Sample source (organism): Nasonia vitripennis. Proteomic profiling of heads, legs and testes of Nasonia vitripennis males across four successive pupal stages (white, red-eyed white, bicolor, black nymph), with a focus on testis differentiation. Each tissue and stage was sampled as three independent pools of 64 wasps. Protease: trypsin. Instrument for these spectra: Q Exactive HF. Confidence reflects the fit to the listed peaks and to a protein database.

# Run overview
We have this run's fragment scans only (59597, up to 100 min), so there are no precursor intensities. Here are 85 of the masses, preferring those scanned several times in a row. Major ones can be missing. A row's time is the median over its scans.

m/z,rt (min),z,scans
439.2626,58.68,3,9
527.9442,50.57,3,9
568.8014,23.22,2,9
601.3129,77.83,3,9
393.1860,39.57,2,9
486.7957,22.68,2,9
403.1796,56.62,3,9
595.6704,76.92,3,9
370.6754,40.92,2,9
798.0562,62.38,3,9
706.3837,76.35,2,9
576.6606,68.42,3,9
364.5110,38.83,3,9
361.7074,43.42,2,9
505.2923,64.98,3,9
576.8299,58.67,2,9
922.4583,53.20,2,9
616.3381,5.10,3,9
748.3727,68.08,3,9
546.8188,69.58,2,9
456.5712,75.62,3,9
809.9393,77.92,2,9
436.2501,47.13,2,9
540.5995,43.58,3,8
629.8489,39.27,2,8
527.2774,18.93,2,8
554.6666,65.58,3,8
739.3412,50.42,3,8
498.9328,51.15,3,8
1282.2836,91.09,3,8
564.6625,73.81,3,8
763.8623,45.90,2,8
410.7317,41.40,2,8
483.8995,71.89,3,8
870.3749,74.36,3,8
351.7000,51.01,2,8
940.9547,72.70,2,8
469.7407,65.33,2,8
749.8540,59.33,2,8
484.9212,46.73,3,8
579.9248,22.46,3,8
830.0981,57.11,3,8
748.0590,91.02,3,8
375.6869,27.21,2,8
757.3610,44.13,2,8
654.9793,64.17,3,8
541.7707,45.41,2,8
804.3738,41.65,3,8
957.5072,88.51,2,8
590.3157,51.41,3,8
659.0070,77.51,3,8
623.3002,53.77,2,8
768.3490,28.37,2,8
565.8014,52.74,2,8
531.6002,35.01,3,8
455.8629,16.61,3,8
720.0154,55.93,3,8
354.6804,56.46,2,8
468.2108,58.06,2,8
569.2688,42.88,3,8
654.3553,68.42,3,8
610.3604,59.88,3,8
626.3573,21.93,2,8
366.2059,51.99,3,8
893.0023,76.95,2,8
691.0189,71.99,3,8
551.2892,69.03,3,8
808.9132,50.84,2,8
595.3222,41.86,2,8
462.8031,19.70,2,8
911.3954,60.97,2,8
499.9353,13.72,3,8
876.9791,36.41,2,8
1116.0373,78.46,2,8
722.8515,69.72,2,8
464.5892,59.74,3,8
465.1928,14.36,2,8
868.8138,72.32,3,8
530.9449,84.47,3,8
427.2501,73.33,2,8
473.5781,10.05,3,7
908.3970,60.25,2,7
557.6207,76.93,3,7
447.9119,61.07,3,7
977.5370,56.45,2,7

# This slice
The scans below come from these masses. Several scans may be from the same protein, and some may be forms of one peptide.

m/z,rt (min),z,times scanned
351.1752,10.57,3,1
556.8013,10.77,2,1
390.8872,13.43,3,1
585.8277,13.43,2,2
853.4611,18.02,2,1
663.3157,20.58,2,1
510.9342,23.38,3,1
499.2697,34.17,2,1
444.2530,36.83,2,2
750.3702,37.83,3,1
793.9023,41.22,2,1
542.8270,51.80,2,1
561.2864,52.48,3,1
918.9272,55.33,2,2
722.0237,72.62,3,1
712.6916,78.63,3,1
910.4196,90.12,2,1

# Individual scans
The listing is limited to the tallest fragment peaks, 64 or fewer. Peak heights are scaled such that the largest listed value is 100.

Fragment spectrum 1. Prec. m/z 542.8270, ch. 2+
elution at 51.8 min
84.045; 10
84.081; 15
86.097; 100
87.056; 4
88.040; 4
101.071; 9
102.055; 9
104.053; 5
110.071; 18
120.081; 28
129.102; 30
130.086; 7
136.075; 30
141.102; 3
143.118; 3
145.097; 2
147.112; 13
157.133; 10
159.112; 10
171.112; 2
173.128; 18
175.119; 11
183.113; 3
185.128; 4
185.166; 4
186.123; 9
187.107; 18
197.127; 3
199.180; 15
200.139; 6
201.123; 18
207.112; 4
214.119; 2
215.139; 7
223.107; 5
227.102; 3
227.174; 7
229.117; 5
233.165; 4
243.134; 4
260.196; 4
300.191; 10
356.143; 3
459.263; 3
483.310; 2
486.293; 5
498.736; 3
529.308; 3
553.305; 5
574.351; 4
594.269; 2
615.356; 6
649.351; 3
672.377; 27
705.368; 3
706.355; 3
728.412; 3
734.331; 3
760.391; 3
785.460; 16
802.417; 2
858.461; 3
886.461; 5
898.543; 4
Top hit: SVILGGVANVR
How sure: 99%
Other contenders: none close
From: Symplekin (100115565, A0A7M7G2E2)
Marked peaks:
- y1, 175.119
- y4, 459.263
- y6, 615.356
- y7, 672.377
- y8, 785.460
- y9, 898.543
- b2, 187.107
- b3, 300.191
- a2, 159.112
- internal-GGV, 214.119
- imm(L/I), 86.097
- imm(N), 87.056

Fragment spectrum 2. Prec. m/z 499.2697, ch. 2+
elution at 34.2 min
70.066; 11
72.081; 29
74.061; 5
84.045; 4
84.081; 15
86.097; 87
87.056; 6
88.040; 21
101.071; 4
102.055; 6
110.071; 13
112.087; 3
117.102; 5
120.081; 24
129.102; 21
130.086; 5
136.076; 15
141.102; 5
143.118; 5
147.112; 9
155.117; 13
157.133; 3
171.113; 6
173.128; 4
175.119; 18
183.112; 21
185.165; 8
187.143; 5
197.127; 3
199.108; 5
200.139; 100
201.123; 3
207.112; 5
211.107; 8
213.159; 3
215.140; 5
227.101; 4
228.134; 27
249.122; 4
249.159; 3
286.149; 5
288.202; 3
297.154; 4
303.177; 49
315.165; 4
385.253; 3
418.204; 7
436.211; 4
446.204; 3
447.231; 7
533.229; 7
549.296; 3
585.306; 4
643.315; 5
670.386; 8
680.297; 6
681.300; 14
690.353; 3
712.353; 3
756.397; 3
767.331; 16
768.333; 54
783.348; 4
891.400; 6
Top hit: TPEPEGVLR
How sure: 95%
Other contenders: none close
From: Extended synaptotagmin-2 (A0A7M7IN61)
Marked peaks:
- y1, 175.119
- y2, 288.202
- y6, 670.386
- b2, 199.108
- a1, 74.061
- a2, 171.113
- imm(P), 70.066
- imm(V), 72.081
- imm(E-H2O), 84.045
- imm(L/I), 86.097
- imm(E), 102.055
- imm(R-NH3), 112.087
Another precursor seems to contribute: NLSFDDQR/2 at m/z 497.73, with b2 228.134, y2 303.177, b3 315.165, y3 418.204, y4 533.229, y5 680.297, y6 767.331

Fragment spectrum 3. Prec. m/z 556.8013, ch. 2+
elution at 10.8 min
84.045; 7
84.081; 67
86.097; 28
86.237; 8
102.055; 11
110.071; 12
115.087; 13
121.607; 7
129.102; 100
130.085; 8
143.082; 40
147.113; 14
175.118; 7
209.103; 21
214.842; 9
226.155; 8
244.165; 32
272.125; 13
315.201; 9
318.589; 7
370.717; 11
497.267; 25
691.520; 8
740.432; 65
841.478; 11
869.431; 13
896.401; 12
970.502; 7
Top hit: AAETPKAEAPK
How sure: 99%
Other contenders: none close
From: Dihydrolipoyllysine-residue succinyltransferase component of 2-oxoglutarate dehydrogenase complex, mitochondrial (100120735, A0A7M7G6E5)
Marked peaks:
- y1, 147.113
- y2, 244.165
- y3, 315.201
- y7, 740.432
- y7 2+, 370.717
- y8, 841.478
- y9, 970.502
- b2, 143.082
- b3, 272.125
- b9, 869.431
- y1-H2O, 129.102
- y1-NH3, 130.085
- y2-H2O, 226.155
- y5-H2O, 497.267
- a2, 115.087
- imm(E-H2O), 84.045
- imm(K-NH3), 84.081
- imm(E), 102.055

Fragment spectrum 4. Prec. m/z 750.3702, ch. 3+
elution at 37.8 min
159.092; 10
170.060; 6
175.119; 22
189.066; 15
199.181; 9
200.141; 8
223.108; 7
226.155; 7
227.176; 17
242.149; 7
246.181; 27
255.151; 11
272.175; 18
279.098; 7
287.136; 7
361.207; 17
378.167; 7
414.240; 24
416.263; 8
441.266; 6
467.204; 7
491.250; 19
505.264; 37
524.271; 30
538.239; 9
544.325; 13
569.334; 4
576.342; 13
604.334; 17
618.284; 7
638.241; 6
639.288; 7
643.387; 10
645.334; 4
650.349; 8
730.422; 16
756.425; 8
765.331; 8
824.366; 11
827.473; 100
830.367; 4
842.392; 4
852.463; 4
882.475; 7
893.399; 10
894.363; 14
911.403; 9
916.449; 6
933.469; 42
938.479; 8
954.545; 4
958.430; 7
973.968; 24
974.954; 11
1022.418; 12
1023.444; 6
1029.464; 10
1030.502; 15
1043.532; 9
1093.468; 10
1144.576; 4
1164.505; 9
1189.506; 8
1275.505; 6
Top hit: STAKPGLTLSQAAQEM[Oxidation]EEANR as its M+1 isotope
How sure: 90%
Other contenders: none close
From: RanBD1 domain-containing protein (A0A7M7HC47)
Marked peaks:
- y1, 175.119
- y5, 618.284
- y6, 765.331
- y7, 894.363
- y8, 1022.418
- y9, 1093.468
- y10, 1164.505
- y19 2+, 1030.502
- b8, 756.425
- y7-CH4SO, 830.367
- y8-CH4SO, 958.430
- y9-CH4SO, 1029.464
- y11-NH3, 1275.505

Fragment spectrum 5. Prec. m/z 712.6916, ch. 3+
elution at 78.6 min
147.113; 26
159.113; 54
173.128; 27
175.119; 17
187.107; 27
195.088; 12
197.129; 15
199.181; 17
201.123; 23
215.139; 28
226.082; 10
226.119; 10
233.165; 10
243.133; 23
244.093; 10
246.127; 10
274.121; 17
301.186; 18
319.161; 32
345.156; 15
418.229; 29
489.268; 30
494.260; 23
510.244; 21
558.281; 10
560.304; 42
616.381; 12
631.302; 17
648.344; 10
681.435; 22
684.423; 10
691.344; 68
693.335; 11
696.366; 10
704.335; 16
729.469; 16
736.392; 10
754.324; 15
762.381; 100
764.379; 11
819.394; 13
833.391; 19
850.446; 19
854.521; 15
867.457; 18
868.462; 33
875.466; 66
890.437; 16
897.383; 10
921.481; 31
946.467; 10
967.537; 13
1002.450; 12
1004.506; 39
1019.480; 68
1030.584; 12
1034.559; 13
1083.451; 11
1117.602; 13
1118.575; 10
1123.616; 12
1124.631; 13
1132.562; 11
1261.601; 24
Top hit: SVENKNFAEIEIAMAAVGDK
How sure: 99%
Other contenders: none close
From: Dihydrolipoyllysine-residue succinyltransferase component of 2-oxoglutarate dehydrogenase complex, mitochondrial (100120735, A0A7M7G6E5)
Marked peaks:
- y1, 147.113
- y3, 319.161
- y4, 418.229
- y5, 489.268
- y6, 560.304
- y7, 691.344
- y8, 762.381
- y9, 875.466
- y10, 1004.506
- b2, 187.107
- b7, 819.394
- b8, 890.437
- b9, 1019.480
- b9 2+, 510.244
- b10, 1132.562
- b11, 1261.601
- b11 2+, 631.302
- b9-NH3, 1002.450
- a2, 159.113
- internal-EI-CO, 215.139
- internal-EN-H2O, 226.082
- internal-EI, 243.133
- internal-EN, 244.093
- internal-AMA, 274.121

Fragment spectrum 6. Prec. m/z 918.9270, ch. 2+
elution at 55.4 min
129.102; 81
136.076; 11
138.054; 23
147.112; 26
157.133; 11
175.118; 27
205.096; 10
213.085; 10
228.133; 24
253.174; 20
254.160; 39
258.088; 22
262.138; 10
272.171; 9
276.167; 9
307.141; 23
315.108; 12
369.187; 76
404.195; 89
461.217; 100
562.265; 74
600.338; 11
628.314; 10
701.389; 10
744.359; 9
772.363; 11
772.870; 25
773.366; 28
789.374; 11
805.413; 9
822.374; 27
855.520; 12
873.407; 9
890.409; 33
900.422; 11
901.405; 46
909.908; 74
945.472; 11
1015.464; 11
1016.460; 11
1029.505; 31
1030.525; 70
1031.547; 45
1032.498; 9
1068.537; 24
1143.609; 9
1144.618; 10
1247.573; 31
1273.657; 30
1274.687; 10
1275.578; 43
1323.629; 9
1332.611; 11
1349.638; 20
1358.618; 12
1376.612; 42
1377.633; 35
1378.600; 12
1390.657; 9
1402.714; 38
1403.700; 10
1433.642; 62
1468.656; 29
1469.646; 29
Top hit: no reliable match

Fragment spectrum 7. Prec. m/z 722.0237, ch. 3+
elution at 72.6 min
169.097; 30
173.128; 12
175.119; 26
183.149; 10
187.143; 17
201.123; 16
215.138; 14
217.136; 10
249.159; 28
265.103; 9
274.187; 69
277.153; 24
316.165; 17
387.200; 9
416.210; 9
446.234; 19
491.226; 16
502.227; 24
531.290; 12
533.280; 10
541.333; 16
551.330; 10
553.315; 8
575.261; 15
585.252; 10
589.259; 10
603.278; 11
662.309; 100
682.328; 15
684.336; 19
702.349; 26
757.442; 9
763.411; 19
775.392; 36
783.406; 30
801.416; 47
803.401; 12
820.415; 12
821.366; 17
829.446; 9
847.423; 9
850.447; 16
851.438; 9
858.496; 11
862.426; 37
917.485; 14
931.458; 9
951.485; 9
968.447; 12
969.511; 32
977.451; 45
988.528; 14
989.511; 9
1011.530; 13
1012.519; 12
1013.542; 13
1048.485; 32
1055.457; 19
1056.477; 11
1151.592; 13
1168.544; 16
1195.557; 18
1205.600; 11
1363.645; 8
Top hit: EMKDVVVPAFADSISEGDVR
How sure: 99%
Other contenders: none close
From: Dihydrolipoyllysine-residue succinyltransferase component of 2-oxoglutarate dehydrogenase complex, mitochondrial (100120735, A0A7M7G6E5)
Marked peaks:
- y1, 175.119
- y2, 274.187
- y4, 446.234
- y6, 662.309
- y7, 775.392
- y8, 862.426
- y9, 977.451
- y10, 1048.485
- y11, 1195.557
- y13, 1363.645
- y13 2+, 682.328
- b5, 603.278
- b6, 702.349
- b7, 801.416
- b9, 969.511
- b6-H2O, 684.336
- b7-H2O, 783.406
- internal-PA, 169.097
- internal-SI-CO, 173.128
- internal-SI, 201.123
- internal-PAF, 316.165
- internal-PAFA, 387.200
- internal-PAFAD, 502.227
- internal-PAFADS, 589.259

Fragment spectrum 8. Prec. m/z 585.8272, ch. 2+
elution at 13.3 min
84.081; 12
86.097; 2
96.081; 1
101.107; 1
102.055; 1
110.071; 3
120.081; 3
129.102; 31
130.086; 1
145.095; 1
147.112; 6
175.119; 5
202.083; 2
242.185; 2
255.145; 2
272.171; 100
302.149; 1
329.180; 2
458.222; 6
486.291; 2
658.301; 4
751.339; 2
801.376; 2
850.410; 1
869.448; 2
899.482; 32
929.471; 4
Top hit: KIKDAVEDPR
How sure: 90%
Other contenders: none close
From: Dihydrolipoyllysine-residue succinyltransferase component of 2-oxoglutarate dehydrogenase complex, mitochondrial (100120735, A0A7M7G6E5)
Marked peaks:
- y1, 175.119
- y2, 272.171
- y7, 801.376
- y8, 929.471
- b2, 242.185
- b8, 899.482
- y2-NH3, 255.145
- a1, 101.107
- imm(K-NH3), 84.081
- imm(L/I), 86.097
- imm(E), 102.055

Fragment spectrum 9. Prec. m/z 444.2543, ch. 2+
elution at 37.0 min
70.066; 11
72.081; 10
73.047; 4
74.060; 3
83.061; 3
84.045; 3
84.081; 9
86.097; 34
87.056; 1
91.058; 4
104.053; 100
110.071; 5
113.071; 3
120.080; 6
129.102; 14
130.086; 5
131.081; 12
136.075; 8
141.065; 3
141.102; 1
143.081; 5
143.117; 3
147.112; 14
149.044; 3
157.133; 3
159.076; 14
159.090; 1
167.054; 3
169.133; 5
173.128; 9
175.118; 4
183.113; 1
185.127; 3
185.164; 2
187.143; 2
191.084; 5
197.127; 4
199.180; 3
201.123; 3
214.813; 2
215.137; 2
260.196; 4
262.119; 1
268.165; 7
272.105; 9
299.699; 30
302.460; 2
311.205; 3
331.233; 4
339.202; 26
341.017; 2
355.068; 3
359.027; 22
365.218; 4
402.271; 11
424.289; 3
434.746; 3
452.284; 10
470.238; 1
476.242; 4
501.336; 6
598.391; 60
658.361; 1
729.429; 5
Top hit: ASMPVAAIK
How sure: 99%
Other contenders: none close
From: Dihydrolipoyllysine-residue succinyltransferase component of 2-oxoglutarate dehydrogenase complex, mitochondrial (100120735, A0A7M7G6E5)
Marked peaks:
- y1, 147.112
- y2, 260.196
- y3, 331.233
- y4, 402.271
- y5, 501.336
- y6, 598.391
- y6 2+, 299.699
- y7, 729.429
- y7 2+, 365.218
- b2, 159.076
- y1-H2O, 129.102
- y1-NH3, 130.086
- b2-H2O, 141.065
- b3-H2O, 272.105
- a2, 131.081
- a3, 262.119
- internal-AA, 143.081
- internal-AI-CO, 157.133
- internal-PV-CO, 169.133
- internal-AI, 185.127
- internal-PV, 197.127
- internal-PVA, 268.165
- internal-PVAA, 339.202
- internal-PVAAI, 452.284
- imm(P), 70.066
- imm(V), 72.081
- imm(K-NH3), 84.081
- imm(L/I), 86.097
- imm(M), 104.053

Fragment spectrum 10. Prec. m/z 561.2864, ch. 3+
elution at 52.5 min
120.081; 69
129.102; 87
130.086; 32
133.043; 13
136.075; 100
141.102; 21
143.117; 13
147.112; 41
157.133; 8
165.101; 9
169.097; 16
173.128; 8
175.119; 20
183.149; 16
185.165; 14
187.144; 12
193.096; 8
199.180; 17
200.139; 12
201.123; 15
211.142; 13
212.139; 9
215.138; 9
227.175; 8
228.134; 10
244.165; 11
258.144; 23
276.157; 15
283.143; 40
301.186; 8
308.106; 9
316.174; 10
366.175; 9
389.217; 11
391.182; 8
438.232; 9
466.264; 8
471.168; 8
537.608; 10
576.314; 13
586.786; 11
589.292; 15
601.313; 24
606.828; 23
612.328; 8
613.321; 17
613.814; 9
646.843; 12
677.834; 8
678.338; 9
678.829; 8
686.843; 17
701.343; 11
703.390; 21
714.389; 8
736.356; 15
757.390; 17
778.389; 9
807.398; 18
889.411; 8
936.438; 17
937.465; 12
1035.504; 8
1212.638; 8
Top hit: APLVEHVEAFAENQK
How sure: 90%
Other contenders: none close
From: Symplekin (100115565, A0A7M7G2E2)
Marked peaks:
- y1, 147.112
- y3, 389.217
- y5, 589.292
- y6, 736.356
- y7, 807.398
- y8, 936.438
- y9, 1035.504
- y10 2+, 586.786
- y13 2+, 757.390
- y14 3+, 537.608
- b2, 169.097
- b8 2+, 438.232
- y1-H2O, 129.102
- y1-NH3, 130.086
- y2-NH3, 258.144
- a2, 141.102
- internal-VEH, 366.175
- internal-PLVEH, 576.314
- imm(F), 120.081
Another precursor seems to contribute: YFC[Carbamidomethyl]PDGTKLPIDEK/3 at m/z 561.61, with y3 391.182, b3 471.168, y5 601.313, y11 1212.638

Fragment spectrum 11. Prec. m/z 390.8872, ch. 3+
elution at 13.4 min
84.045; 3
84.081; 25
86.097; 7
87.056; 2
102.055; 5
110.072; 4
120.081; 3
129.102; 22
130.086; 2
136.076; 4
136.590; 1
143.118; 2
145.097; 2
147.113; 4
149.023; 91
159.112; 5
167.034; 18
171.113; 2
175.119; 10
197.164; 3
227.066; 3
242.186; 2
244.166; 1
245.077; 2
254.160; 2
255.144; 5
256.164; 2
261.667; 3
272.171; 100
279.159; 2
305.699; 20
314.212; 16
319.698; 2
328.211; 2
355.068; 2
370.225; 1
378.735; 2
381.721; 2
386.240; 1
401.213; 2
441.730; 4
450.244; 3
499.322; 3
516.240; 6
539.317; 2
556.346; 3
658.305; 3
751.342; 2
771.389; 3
The same neutral mass as scan 8, in a different charge state and at about the same time. Shared peaks include scan 8's b2, y1 and y2.
Top hit: KIKDAVEDPR
How sure: 99%
Other contenders: none close
From: Dihydrolipoyllysine-residue succinyltransferase component of 2-oxoglutarate dehydrogenase complex, mitochondrial (100120735, A0A7M7G6E5)
Marked peaks:
- y1, 175.119
- y2, 272.171
- y2 2+, 136.590
- y4, 516.240
- b2, 242.186
- b5, 556.346
- b6 2+, 328.211
- b8 2+, 450.244
- y2-H2O, 254.160
- y2-NH3, 255.144
- b5-NH3, 539.317
- b6-NH3 2+, 319.698
- b8-NH3 2+, 441.730
- imm(E-H2O), 84.045
- imm(K-NH3), 84.081
- imm(L/I), 86.097
- imm(E), 102.055

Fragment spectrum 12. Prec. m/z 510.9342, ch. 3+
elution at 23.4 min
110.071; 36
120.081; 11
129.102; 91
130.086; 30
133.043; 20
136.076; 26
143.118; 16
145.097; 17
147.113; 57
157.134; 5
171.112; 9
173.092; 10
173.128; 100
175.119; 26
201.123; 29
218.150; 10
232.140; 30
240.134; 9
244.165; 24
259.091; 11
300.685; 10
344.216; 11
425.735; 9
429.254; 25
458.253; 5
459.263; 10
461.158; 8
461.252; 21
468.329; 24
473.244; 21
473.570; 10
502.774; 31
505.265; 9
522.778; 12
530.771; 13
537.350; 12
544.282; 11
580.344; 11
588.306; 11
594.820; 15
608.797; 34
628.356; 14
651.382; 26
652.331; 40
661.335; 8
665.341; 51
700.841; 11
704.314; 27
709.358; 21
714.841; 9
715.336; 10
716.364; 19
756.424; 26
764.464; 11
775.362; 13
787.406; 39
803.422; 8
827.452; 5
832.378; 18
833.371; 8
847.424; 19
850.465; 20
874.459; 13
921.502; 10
Top hit: LNDKDEESRLVGR
How sure: 90%
Other contenders: none close
From: RanBD1 domain-containing protein (A0A7M7HC47)
Marked peaks:
- y1, 175.119
- y2, 232.140
- y6 2+, 344.216
- y9 2+, 530.771
- y10 2+, 594.820
- y11 2+, 652.331
- y12 2+, 709.358
- y12-NH3 2+, 700.841
- parent-NH3 3+, 505.265

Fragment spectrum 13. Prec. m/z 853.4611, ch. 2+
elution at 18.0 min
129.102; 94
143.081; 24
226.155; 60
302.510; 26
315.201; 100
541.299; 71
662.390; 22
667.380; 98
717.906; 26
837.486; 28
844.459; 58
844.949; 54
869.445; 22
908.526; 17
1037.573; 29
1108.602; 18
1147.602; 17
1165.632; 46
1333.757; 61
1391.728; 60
Against scan 3, this peptide measures about 593.32 Da heavier. Shared peaks include scan 3's b2 and b9. Shifted by that mass, divided by the ion's charge: that scan's y2 to 837.486 (y8 here), y3 to 908.526 (y9 here), y7 to 1333.757 (y13 here), y7 2+ to 667.380 (y13 2+ here).
Top hit: AAETPKAEAPKAPEPAK
How sure: 99%
Other contenders: none close
From: Dihydrolipoyllysine-residue succinyltransferase component of 2-oxoglutarate dehydrogenase complex, mitochondrial (100120735, A0A7M7G6E5)
Marked peaks:
- y3, 315.201
- y5, 541.299
- y8, 837.486
- y9, 908.526
- y10, 1037.573
- y11, 1108.602
- y13, 1333.757
- y13 2+, 667.380
- y14 2+, 717.906
- b2, 143.081
- b9, 869.445
- b12, 1165.632
- b14, 1391.728
- y1-H2O, 129.102
- b12-H2O, 1147.602
- parent-H2O 2+, 844.459
- parent-NH3 2+, 844.949
- internal-PK, 226.155

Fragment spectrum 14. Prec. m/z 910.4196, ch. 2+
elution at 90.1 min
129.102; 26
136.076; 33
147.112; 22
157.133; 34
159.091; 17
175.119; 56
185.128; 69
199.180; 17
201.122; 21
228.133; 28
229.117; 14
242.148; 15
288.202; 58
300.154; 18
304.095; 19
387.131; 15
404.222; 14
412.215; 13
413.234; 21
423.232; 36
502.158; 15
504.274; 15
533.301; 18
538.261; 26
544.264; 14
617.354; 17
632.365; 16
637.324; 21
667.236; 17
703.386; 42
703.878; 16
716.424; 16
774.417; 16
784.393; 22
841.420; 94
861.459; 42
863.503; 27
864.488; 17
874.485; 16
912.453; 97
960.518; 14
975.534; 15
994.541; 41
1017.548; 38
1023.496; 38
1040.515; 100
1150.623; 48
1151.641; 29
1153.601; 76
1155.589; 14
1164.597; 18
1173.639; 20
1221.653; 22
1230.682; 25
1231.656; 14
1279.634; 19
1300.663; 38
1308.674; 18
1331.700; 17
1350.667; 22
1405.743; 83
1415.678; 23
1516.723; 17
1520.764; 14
Top hit: DGMTDFLQAGFVDTFR
How sure: 99%
Other contenders: none close
From: DNA-(apurinic or apyrimidinic site) endonuclease (100121546, A0A7M7IN71)
Marked peaks:
- y1, 175.119
- y3, 423.232
- y4, 538.261
- y5, 637.324
- y6, 784.393
- y7, 841.420
- y8, 912.453
- y9, 1040.515
- y10, 1153.601
- y11, 1300.663
- y12, 1415.678
- y13, 1516.723
- b3, 304.095
- b6, 667.236
- y9-NH3, 1023.496
- b4-H2O, 387.131
- b5-H2O, 502.158
Another precursor seems to contribute: LALDPSAGVMFVLTDIR/2 at m/z 909.50, with b2 185.128, y2 288.202, y4 504.274, y5 617.354, y6 716.424, y8 994.541, y10 1150.623, y11 1221.653, y13 1405.743, y14 1520.764

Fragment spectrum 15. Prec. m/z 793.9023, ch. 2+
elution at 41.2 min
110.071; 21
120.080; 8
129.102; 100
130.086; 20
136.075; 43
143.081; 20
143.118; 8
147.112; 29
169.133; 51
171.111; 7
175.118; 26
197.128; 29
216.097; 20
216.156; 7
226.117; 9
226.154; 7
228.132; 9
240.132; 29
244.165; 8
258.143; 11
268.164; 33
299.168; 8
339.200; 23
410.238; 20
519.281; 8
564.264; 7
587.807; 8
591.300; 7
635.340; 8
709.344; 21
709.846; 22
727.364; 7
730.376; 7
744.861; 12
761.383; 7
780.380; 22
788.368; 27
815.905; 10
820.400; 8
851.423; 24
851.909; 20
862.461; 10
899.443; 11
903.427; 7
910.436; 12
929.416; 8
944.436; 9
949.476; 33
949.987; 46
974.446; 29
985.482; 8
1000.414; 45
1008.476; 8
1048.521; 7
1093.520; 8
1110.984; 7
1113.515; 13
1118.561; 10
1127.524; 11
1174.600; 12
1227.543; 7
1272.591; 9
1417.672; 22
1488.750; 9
Top hit: unidentified

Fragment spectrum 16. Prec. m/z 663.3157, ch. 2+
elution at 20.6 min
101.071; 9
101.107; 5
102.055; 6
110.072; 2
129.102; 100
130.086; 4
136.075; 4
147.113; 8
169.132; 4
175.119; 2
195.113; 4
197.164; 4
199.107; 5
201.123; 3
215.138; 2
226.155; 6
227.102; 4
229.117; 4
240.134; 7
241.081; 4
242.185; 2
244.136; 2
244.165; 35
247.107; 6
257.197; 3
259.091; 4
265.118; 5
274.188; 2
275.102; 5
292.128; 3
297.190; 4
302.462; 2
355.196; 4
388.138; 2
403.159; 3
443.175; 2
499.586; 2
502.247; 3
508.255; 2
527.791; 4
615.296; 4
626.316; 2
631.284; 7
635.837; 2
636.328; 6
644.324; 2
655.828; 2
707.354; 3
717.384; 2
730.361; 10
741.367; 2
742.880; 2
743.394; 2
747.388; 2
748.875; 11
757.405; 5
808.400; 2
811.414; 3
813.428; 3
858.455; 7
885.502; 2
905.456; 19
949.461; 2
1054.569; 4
Top hit: EYQPTATADTTK
How sure: 90%
Other contenders: none close
From: Symplekin (100115565, A0A7M7G2E2)
Marked peaks:
- y1, 147.113
- y6, 636.328
- y7, 707.354
- y8, 808.400
- y9, 905.456
- y1-H2O, 129.102
- y1-NH3, 130.086
- y10-H2O 2+, 508.255
- b2-H2O, 275.102
- b3-H2O, 403.159
- a1, 102.055
- a2, 265.118
- imm(Q), 101.071
- imm(K), 101.107
- imm(Y), 136.075

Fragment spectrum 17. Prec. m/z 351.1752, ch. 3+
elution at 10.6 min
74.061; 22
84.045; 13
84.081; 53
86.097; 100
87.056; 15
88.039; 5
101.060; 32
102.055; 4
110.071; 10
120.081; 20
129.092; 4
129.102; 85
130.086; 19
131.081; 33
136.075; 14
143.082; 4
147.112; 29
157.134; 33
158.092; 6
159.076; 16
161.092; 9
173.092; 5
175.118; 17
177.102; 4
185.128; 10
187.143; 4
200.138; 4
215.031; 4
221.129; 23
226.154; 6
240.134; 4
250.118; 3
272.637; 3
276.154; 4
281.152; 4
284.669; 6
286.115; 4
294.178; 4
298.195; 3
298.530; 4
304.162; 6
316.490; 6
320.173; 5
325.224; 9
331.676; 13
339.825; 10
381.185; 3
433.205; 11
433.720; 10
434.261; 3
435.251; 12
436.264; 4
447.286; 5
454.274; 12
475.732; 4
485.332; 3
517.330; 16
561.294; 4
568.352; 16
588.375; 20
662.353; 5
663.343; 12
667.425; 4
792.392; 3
Top hit: NAGFTKEER
How sure: 80%
Other contenders: none close
From: DNA-(apurinic or apyrimidinic site) endonuclease (100121546, A0A7M7IN71), if the peptide is right
Marked peaks:
- y1, 175.118
- y2, 304.162
- y3, 433.205
- y4, 561.294
- y4 2+, 281.152
- y5, 662.353
- y5 2+, 331.676
- y7 2+, 433.720
- y4-NH3 2+, 272.637
- y6-NH3, 792.392
- a1, 87.056
- a2, 158.092
- imm(T), 74.061
- imm(E-H2O), 84.045
- imm(K-NH3), 84.081
- imm(E), 102.055
- imm(F), 120.081

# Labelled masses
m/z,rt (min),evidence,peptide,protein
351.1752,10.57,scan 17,NAGFTKEER (uncertain),"DNA-(apurinic or apyrimidinic site) endonuclease (A0A7M7IN71), if the peptide is right"
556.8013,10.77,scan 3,AAETPKAEAPK,"Dihydrolipoyllysine-residue succinyltransferase component of 2-oxoglutarate dehydrogenase complex, mitochondrial (A0A7M7G6E5)"
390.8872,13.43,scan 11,KIKDAVEDPR,"Dihydrolipoyllysine-residue succinyltransferase component of 2-oxoglutarate dehydrogenase complex, mitochondrial (A0A7M7G6E5)"
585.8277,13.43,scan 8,KIKDAVEDPR,"Dihydrolipoyllysine-residue succinyltransferase component of 2-oxoglutarate dehydrogenase complex, mitochondrial (A0A7M7G6E5)"
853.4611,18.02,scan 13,AAETPKAEAPKAPEPAK,"Dihydrolipoyllysine-residue succinyltransferase component of 2-oxoglutarate dehydrogenase complex, mitochondrial (A0A7M7G6E5)"
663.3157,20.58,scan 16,EYQPTATADTTK,Symplekin (A0A7M7G2E2)
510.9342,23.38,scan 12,LNDKDEESRLVGR,RanBD1 domain-containing protein (A0A7M7HC47)
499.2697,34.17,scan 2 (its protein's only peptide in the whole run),TPEPEGVLR,Extended synaptotagmin-2 (A0A7M7IN61) (rests on one peptide)
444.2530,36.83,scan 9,ASMPVAAIK,"Dihydrolipoyllysine-residue succinyltransferase component of 2-oxoglutarate dehydrogenase complex, mitochondrial (A0A7M7G6E5)"
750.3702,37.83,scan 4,STAKPGLTLSQAAQEM[Oxidation]EEANR as its M+1 isotope,RanBD1 domain-containing protein (A0A7M7HC47)
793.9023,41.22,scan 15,unassigned,-
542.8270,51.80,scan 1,SVILGGVANVR,Symplekin (A0A7M7G2E2)
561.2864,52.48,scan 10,APLVEHVEAFAENQK,Symplekin (A0A7M7G2E2)
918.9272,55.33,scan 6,unassigned,-
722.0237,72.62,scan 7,EMKDVVVPAFADSISEGDVR,"Dihydrolipoyllysine-residue succinyltransferase component of 2-oxoglutarate dehydrogenase complex, mitochondrial (A0A7M7G6E5)"
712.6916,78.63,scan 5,SVENKNFAEIEIAMAAVGDK,"Dihydrolipoyllysine-residue succinyltransferase component of 2-oxoglutarate dehydrogenase complex, mitochondrial (A0A7M7G6E5)"
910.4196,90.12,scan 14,DGMTDFLQAGFVDTFR,DNA-(apurinic or apyrimidinic site) endonuclease (A0A7M7IN71)

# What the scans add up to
- Scans 1, 10 and 16: 3 peptides of Symplekin (100115565, A0A7M7G2E2). These scans cover residues 410-421, 536-546 and 1046-1060 of its 1112 residues.
- Scans 3, 5, 7, 8, 9, 11 and 13: 6 peptides of Dihydrolipoyllysine-residue succinyltransferase component of 2-oxoglutarate dehydrogenase complex, mitochondrial (100120735, A0A7M7G6E5). These scans cover residues 77-96, 164-180, 219-227, 364-383 and 468-477 of its 483 residues.
- Scans 4 and 12: 2 peptides of RanBD1 domain-containing protein (A0A7M7HC47). These scans cover residues 309-329 and 377-389 of its 466 residues.